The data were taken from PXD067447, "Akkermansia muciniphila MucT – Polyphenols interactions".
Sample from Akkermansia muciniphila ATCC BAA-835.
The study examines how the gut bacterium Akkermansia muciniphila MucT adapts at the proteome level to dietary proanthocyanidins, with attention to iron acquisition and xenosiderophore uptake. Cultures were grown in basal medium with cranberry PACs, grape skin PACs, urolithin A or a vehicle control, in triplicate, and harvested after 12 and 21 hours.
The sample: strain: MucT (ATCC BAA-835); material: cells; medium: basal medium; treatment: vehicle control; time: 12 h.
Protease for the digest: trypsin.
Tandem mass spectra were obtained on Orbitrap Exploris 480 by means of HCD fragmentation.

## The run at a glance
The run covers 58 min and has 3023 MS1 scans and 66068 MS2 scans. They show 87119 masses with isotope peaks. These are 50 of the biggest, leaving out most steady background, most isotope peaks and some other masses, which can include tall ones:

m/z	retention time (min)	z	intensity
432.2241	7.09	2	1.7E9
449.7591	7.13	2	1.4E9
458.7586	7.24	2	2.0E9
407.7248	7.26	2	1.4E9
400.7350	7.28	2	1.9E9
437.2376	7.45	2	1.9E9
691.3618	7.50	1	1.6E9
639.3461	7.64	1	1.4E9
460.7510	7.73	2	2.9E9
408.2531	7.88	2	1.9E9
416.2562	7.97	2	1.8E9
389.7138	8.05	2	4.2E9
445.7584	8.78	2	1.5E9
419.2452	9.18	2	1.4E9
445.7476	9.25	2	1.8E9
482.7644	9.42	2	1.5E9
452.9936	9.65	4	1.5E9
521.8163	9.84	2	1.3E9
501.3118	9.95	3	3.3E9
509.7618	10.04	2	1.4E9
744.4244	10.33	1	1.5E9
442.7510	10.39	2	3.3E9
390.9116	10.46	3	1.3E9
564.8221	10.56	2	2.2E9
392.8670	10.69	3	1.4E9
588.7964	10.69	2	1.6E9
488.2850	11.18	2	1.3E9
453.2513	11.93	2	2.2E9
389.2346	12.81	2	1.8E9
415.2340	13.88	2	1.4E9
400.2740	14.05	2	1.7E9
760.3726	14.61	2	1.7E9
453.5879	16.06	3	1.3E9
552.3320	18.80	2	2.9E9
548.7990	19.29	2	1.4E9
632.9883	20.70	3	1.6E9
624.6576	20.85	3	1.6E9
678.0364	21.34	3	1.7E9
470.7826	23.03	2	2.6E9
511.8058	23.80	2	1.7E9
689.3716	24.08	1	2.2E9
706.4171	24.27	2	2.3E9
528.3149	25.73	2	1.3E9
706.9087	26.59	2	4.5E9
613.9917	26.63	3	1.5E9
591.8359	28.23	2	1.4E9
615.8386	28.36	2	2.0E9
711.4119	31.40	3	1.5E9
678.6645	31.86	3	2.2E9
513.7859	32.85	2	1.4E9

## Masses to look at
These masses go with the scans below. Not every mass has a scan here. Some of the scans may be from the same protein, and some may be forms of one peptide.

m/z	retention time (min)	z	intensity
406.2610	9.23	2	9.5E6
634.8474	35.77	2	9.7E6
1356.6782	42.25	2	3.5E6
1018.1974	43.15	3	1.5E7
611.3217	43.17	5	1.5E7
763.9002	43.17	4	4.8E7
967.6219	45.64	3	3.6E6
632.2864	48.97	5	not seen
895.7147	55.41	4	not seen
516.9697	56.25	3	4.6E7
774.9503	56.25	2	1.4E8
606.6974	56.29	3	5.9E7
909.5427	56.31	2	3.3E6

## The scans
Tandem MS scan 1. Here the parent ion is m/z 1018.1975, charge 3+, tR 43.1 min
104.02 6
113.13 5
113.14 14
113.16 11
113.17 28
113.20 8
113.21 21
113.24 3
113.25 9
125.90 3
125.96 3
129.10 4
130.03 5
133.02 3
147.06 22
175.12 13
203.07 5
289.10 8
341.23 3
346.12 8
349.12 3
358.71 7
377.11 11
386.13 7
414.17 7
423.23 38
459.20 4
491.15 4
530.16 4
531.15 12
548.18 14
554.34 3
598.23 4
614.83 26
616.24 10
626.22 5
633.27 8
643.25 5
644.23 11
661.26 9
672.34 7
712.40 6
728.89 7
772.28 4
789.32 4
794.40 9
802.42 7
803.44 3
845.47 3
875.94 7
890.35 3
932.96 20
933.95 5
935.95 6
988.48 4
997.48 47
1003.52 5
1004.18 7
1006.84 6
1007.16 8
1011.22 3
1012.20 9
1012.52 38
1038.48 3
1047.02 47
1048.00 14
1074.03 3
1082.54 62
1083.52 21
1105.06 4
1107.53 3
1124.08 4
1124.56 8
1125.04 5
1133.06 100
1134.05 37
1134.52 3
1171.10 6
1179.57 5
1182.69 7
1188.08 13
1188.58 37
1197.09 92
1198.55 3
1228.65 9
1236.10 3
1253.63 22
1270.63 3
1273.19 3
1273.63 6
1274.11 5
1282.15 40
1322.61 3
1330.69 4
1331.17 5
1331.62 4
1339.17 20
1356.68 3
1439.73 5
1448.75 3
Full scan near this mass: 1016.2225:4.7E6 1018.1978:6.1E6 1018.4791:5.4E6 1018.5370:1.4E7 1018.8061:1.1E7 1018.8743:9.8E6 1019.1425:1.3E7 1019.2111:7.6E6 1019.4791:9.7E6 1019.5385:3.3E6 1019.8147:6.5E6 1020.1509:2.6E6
Call: IAREIEKTLQPWMSVFYDETGAVGRR (0.90)
Fragment assignments:
175.12	y(1) +R
358.71	y(7) 2+
845.47	y(8) +E
423.23	y(8) 2+
1270.63	y(11) +FYD
935.95	y(16) 2+
1171.10	y(20) 2+
1356.68	y(23) 2+ +EIE
341.23	b(3) +IAR
712.40	b(6) +EIE
1182.69	b(10)
1439.73	b(25) 2+
1048.00	y(18)-NH3 2+
1012.20	parent-H2O 3+
1012.52	parent-NH3 3+

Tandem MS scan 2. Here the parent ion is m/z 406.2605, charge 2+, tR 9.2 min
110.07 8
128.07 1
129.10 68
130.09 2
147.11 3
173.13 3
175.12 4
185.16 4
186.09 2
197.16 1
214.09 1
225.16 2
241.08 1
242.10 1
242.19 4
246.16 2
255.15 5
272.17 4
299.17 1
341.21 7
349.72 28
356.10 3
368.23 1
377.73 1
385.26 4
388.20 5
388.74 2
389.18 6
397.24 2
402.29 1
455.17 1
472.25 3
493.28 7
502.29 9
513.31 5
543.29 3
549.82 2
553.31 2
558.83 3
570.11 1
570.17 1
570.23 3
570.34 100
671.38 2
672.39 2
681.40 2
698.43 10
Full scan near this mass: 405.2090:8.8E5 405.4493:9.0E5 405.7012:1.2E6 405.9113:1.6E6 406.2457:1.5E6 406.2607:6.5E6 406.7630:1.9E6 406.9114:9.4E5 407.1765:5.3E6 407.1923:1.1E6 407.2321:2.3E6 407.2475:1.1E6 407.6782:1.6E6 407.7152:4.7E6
Call: LKGQLPR (0.99)
Fragment assignments:
175.12	y(1) +R
272.17	y(2) +P
385.26	y(3) +L
513.31	y(4) +Q
570.34	y(5) +G
698.43	y(6) +K
349.72	y(6) 2+
242.19	b(2) +LK
255.15	y(2)-NH3
368.23	y(3)-NH3
553.31	y(5)-NH3
341.21	y(6)-NH3 2+
225.16	b(2)-NH3
186.09	int GQ
299.17	int GQL
Likely also present: HCDVNIEHKAPEAR (4+), giving b(2) 241.08, y(2) 246.16, b(3) 356.10, y(4) 472.25, y(5) 543.29, y(6) 671.38

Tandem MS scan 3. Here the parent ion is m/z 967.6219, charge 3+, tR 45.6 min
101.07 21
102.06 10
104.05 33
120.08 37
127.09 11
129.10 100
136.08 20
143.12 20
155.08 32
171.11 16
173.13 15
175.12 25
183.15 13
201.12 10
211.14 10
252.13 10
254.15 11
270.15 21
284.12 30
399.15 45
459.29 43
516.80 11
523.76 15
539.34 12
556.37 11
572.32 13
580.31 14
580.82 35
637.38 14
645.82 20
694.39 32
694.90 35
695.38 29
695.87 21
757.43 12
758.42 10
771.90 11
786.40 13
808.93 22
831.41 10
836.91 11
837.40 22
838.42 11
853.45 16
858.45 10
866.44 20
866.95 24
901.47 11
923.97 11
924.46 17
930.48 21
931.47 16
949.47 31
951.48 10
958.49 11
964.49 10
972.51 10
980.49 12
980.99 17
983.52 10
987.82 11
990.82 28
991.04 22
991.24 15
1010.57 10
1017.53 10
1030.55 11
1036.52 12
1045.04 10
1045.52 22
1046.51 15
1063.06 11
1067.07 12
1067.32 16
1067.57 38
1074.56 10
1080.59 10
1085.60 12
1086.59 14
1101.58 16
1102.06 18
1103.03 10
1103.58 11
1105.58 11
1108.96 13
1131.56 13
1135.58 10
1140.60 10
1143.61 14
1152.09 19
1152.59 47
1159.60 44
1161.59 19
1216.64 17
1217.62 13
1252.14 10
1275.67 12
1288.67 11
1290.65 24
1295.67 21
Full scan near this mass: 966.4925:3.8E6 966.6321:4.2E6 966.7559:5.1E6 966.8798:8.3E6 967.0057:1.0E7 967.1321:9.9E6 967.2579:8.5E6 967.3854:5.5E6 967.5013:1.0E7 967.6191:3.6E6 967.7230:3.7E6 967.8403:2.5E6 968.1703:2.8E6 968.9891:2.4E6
Call: no reliable match

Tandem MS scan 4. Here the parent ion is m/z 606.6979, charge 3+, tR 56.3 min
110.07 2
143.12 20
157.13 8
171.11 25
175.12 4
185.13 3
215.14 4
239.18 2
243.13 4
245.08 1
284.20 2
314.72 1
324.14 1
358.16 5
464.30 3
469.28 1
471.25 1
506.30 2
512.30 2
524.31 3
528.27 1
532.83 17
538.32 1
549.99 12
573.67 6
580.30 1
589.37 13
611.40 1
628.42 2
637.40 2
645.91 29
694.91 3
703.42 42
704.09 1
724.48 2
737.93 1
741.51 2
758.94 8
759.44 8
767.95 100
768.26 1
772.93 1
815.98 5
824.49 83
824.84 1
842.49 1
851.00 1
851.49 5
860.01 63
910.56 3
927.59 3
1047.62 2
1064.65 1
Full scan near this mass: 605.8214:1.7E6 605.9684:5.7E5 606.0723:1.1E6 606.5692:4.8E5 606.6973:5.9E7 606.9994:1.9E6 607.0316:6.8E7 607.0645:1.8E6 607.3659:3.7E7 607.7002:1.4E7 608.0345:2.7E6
Call: VAIEDLLHWLIARIR (0.99)
Fragment assignments:
175.12	y(1) +R
628.42	y(5)
314.72	y(5) 2+
741.51	y(6) +L
927.59	y(7) +W
464.30	y(7) 2+
1064.65	y(8) +H
532.83	y(8) 2+
589.37	y(9) 2+ +L
645.91	y(10) 2+ +L
703.42	y(11) 2+ +D
767.95	y(12) 2+ +E
512.30	y(12) 3+
824.49	y(13) 2+ +I
549.99	y(13) 3+
860.01	y(14) 2+ +A
573.67	y(14) 3+
171.11	b(2) +VA
284.20	b(3) +I
528.27	b(5) +ED
611.40	y(5)-NH3
724.48	y(6)-NH3
910.56	y(7)-NH3
1047.62	y(8)-NH3
524.31	y(8)-NH3 2+
637.40	y(10)-NH3 2+
694.91	y(11)-NH3 2+
758.94	y(12)-H2O 2+
759.44	y(12)-NH3 2+
815.98	y(13)-NH3 2+
851.00	y(14)-H2O 2+
851.49	y(14)-NH3 2+
143.12	a(2)
157.13	int AI-CO
185.13	int AI
215.14	int IE-CO
243.13	int IE
245.08	int ED
324.14	int HW
358.16	int IED
471.25	int IEDL
110.07	H immonium

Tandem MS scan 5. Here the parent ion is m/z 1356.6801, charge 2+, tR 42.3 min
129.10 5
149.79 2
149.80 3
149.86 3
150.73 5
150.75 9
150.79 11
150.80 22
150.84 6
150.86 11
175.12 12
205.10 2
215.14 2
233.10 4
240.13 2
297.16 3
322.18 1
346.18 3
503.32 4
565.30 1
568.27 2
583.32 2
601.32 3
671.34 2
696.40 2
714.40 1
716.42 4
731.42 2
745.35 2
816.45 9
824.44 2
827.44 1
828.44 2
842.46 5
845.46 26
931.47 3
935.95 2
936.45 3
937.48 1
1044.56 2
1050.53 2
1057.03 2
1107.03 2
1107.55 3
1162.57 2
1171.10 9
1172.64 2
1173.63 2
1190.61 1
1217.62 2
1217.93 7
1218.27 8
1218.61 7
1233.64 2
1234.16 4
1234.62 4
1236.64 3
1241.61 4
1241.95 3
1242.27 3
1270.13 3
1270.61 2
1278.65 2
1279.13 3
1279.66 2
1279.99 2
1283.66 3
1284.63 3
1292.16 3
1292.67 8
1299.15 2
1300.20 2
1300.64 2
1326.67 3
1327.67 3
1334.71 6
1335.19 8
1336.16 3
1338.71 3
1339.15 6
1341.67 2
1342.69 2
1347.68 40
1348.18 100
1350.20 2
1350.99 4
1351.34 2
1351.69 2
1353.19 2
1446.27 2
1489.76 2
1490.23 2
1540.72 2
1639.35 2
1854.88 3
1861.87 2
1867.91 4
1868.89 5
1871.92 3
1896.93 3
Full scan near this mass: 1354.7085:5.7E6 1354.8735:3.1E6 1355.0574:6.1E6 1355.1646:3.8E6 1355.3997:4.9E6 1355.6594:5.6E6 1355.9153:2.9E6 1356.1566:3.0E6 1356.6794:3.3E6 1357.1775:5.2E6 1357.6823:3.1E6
Compared with scan 1, this peptide measures about 340.23 Da lighter. The peaks in common include scan 1's y(1), y(8), y(11), y(16) 2+ and y(20) 2+. Shifted by that mass: that scan's b(10) to 842.46 (b(7) here).
Call: EIEKTLQPWMSVFYDETGAVGRR (0.90)
Fragment assignments:
175.12	y(1) +R
716.42	y(7)
845.46	y(8) +E
1270.61	y(11) +FYD
935.95	y(16) 2+
1107.03	y(19) 2+ +TLQ
1171.10	y(20) 2+ +K
1292.16	y(22) 2+ +IE
601.32	b(5)
714.40	b(6) +L
842.46	b(7) +Q
1867.91	b(15)
827.44	y(8)-H2O
828.44	y(8)-NH3
1351.69	y(12)-H2O
1162.57	y(20)-NH3 2+
583.32	b(5)-H2O
696.40	b(6)-H2O
824.44	b(7)-H2O
215.14	a(2)
1347.68	parent-H2O 2+
1348.18	parent-NH3 2+
936.45	y(16) 2+ isotope
1292.67	y(22) 2+ isotope

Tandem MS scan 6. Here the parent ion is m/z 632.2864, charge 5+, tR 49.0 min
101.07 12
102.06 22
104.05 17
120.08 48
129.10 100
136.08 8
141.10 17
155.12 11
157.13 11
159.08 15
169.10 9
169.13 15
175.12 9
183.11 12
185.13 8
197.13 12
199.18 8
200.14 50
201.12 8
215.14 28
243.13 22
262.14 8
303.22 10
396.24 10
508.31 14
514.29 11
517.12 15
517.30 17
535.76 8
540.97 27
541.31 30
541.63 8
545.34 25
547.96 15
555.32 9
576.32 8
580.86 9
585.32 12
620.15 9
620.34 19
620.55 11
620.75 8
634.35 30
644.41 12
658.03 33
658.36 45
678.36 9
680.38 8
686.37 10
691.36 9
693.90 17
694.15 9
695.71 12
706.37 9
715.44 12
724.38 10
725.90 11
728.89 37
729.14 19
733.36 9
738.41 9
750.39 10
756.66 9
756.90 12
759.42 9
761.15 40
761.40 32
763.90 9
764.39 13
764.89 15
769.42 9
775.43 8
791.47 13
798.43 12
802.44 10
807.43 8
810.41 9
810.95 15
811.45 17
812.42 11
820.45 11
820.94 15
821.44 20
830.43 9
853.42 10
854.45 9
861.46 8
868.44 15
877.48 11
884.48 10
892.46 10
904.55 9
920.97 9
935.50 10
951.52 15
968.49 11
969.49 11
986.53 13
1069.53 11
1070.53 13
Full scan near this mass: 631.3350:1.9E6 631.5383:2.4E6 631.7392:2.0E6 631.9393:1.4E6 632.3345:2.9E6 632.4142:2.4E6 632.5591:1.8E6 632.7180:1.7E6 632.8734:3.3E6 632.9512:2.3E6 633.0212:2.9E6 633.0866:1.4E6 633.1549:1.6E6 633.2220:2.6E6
Call: no confident match

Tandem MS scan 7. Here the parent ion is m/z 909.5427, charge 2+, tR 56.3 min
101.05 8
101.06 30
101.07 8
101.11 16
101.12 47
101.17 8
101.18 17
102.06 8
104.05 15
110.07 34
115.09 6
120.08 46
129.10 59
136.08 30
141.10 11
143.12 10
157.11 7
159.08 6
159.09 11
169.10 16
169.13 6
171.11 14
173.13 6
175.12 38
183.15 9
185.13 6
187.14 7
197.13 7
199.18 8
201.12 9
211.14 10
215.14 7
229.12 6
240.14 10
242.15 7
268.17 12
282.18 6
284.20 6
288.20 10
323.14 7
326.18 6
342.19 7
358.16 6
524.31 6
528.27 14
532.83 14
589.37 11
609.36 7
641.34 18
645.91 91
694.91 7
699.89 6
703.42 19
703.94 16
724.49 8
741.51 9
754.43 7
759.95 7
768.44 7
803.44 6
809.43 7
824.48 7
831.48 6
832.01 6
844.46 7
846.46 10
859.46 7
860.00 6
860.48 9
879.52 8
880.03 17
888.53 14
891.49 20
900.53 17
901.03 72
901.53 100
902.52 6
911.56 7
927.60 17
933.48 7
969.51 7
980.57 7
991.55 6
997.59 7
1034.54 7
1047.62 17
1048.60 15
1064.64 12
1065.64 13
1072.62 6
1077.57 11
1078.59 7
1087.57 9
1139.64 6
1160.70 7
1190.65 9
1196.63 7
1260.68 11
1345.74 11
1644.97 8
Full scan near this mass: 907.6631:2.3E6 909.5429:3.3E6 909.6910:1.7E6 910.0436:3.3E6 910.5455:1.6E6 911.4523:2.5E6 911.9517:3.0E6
Same neutral mass as scan 4, at another charge and at about the same time. Shared peaks include that scan's y(7), y(8), y(8) 2+, y(9) 2+, y(10) 2+, y(11) 2+, y(13) 2+ and y(14) 2+.
Call: VAIEDLLHWLIARIR (0.99)
Fragment assignments:
175.12	y(1) +R
288.20	y(2) +I
741.51	y(6)
927.60	y(7) +W
1064.64	y(8) +H
532.83	y(8) 2+
589.37	y(9) 2+ +L
645.91	y(10) 2+ +L
703.42	y(11) 2+ +D
824.48	y(13) 2+ +IE
860.00	y(14) 2+ +A
171.11	b(2) +VA
284.20	b(3) +I
528.27	b(5) +ED
641.34	b(6) +L
754.43	b(7) +L
891.49	b(8) +H
1077.57	b(9) +W
1190.65	b(10) +L
157.11	y(1)-H2O
724.49	y(6)-NH3
1047.62	y(8)-NH3
524.31	y(8)-NH3 2+
1160.70	y(9)-NH3
694.91	y(11)-NH3 2+
143.12	a(2)
900.53	parent-H2O 2+
901.03	parent-NH3 2+
358.16	int IED
102.06	E immonium
110.07	H immonium
159.09	W immonium
901.53	parent-NH3 2+ isotope
1065.64	y(8) isotope

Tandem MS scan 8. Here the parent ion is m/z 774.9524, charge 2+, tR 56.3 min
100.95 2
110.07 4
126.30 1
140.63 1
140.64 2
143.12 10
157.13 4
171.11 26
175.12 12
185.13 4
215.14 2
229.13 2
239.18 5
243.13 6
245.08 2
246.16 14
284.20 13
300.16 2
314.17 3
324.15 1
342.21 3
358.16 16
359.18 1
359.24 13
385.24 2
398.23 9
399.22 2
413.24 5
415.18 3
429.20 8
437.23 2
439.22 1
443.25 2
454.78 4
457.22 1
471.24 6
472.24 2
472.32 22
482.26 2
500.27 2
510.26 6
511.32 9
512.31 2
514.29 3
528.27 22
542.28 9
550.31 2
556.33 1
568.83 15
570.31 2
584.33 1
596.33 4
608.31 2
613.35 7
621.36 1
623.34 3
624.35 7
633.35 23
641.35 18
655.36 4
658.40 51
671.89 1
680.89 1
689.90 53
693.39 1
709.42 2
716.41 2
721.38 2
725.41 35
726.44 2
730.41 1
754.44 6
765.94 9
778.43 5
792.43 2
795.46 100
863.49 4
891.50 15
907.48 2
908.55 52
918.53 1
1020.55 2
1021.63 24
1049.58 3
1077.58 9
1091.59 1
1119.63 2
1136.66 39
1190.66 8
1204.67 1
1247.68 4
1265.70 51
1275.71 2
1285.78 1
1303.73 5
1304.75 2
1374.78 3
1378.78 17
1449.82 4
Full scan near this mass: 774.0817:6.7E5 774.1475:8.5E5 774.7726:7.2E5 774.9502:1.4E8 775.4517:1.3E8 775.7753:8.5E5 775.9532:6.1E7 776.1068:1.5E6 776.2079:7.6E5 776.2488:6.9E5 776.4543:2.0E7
Compared with scan 7, the neutral mass is about 269.18 Da lighter. Recurring here: scan 7's b(3), b(5), b(6), b(7), b(8), b(9), b(10) and y(1). Moved by the same mass, divided by the ion's charge: that scan's y(6) to 472.32 (y(4) here), y(7) to 658.40 (y(5) here), y(8) to 795.46 (y(6) here), y(8) 2+ to 398.23 (y(6) 2+ here), y(9) 2+ to 454.78 (y(7) 2+ here).
Call: VAIEDLLHWLIAR (0.99)
Fragment assignments:
175.12	y(1) +R
246.16	y(2) +A
359.24	y(3) +I
472.32	y(4) +L
658.40	y(5) +W
795.46	y(6) +H
398.23	y(6) 2+
908.55	y(7) +L
454.78	y(7) 2+
1021.63	y(8) +L
511.32	y(8) 2+
1136.66	y(9) +D
568.83	y(9) 2+
1265.70	y(10) +E
633.35	y(10) 2+
1378.78	y(11) +I
689.90	y(11) 2+
1449.82	y(12) +A
725.41	y(12) 2+
171.11	b(2) +VA
284.20	b(3) +I
413.24	b(4) +E
528.27	b(5) +D
641.35	b(6) +L
754.44	b(7) +L
891.50	b(8) +H
1077.58	b(9) +W
1190.66	b(10) +L
1303.73	b(11) +I
1374.78	b(12) +A
229.13	y(2)-NH3
778.43	y(6)-NH3
1119.63	y(9)-NH3
1247.68	y(10)-H2O
624.35	y(10)-H2O 2+
680.89	y(11)-H2O 2+
716.41	y(12)-H2O 2+
510.26	b(5)-H2O
623.34	b(6)-H2O
143.12	a(2)
385.24	a(4)
500.27	a(5)
613.35	a(6)
726.44	a(7)
863.49	a(8)
1049.58	a(9)
765.94	parent-H2O 2+
157.13	int AI-CO
185.13	int AI
215.14	int IE-CO
243.13	int IE
245.08	int ED
314.17	int AIE
324.15	int HW
342.21	int DLL
358.16	int IED
429.20	int AIED
437.23	int LHW
471.24	int IEDL
550.31	int LLHW
110.07	H immonium

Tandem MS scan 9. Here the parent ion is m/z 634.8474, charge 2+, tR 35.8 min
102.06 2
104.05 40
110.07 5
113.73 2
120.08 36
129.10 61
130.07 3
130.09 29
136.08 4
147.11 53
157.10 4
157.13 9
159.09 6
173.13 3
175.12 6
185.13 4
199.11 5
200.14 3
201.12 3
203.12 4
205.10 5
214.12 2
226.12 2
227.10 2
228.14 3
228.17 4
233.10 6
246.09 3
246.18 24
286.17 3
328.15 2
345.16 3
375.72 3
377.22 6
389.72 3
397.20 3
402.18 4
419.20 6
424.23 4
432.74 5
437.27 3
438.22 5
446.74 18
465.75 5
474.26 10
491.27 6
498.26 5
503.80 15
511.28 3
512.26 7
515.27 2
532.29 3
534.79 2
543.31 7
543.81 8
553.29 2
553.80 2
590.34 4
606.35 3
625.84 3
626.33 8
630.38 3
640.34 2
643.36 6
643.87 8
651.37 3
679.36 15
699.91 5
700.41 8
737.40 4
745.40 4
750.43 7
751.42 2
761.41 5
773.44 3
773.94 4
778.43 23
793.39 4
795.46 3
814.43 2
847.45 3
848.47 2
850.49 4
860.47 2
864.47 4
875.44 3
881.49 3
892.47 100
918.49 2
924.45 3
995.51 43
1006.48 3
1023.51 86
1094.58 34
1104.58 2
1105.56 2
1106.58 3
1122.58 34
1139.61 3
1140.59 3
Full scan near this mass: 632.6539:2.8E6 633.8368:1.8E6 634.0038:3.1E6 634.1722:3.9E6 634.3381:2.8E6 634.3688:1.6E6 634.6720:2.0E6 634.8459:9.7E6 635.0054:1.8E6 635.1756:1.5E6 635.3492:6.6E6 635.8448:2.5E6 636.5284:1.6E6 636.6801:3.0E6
Call: unassigned

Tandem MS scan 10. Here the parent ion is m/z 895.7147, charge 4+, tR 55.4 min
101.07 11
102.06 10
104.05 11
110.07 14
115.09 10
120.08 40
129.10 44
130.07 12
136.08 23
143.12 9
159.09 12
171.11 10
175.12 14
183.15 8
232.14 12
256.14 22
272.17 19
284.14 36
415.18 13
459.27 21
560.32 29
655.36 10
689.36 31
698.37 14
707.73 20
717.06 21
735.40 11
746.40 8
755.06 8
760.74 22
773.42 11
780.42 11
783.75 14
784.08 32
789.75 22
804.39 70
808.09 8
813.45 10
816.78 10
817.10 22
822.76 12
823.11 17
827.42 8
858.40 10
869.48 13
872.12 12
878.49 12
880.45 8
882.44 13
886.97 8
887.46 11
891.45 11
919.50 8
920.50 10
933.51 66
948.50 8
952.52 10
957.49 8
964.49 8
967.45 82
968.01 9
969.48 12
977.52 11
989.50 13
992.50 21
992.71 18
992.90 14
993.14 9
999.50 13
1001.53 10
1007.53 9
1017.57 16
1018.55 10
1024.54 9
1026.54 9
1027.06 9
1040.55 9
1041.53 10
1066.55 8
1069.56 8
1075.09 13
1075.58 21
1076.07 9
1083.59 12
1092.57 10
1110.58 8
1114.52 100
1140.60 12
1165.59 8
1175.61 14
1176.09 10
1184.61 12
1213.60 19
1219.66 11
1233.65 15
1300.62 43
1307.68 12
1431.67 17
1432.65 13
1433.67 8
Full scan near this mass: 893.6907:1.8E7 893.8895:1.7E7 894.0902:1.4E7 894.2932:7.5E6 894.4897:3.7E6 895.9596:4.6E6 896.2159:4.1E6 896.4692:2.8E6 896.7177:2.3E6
Call: NGEQVRIAREIEKTLQPWMSVFYDETGAVGR (0.90)
Fragment assignments:
175.12	y(1) +R
232.14	y(2) +G
459.27	y(5) +GAV
560.32	y(6) +T
689.36	y(7) +E
804.39	y(8) +D
967.45	y(9) +Y
1114.52	y(10) +F
1213.60	y(11) +V
1300.62	y(12) +S
698.37	b(12) 2+
869.48	b(15) 2+ +KTL
933.51	b(16) 2+ +Q
717.06	b(18) 3+ +PW
1140.60	b(19) 2+ +M
760.74	b(19) 3+
789.75	b(20) 3+ +S
1233.65	b(21) 2+ +V
964.49	b(24) 3+ +FYD
1175.61	b(20)-NH3 2+
891.45	parent-NH3 4+
143.12	int AV-CO
171.11	int AV
256.14	int PW-CO
284.14	int PW
415.18	int PWM
101.07	Q immonium
102.06	E immonium
104.05	M immonium
120.08	F immonium
136.08	Y immonium
159.09	W immonium

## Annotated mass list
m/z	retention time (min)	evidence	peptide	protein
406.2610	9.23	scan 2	LKGQLPR	Beta-lactamase (B2UM78)
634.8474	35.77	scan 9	no label	-
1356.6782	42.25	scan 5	EIEKTLQPWMSVFYDETGAVGRR	glycine--tRNA ligase (B2UMN6)
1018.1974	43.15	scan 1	IAREIEKTLQPWMSVFYDETGAVGRR	glycine--tRNA ligase (B2UMN6)
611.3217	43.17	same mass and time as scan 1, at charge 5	IAREIEKTLQPWMSVFYDETGAVGRR	glycine--tRNA ligase (B2UMN6)
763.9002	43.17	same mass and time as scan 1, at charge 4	IAREIEKTLQPWMSVFYDETGAVGRR	glycine--tRNA ligase (B2UMN6)
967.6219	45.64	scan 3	no label	-
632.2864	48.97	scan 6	no label	-
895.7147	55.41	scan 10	NGEQVRIAREIEKTLQPWMSVFYDETGAVGR	glycine--tRNA ligase (B2UMN6)
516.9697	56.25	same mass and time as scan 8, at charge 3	VAIEDLLHWLIAR	glycine--tRNA ligase (B2UMN6)
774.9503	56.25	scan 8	VAIEDLLHWLIAR	glycine--tRNA ligase (B2UMN6)
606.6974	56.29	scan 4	VAIEDLLHWLIARIR	glycine--tRNA ligase (B2UMN6)
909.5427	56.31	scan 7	VAIEDLLHWLIARIR	glycine--tRNA ligase (B2UMN6)

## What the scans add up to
- Scans 1, 4, 5, 7, 8 and 10: 5 peptides of glycine--tRNA ligase (Amuc_1774, B2UMN6). These scans cover residues 436-467 and 511-525 of its 525 residues.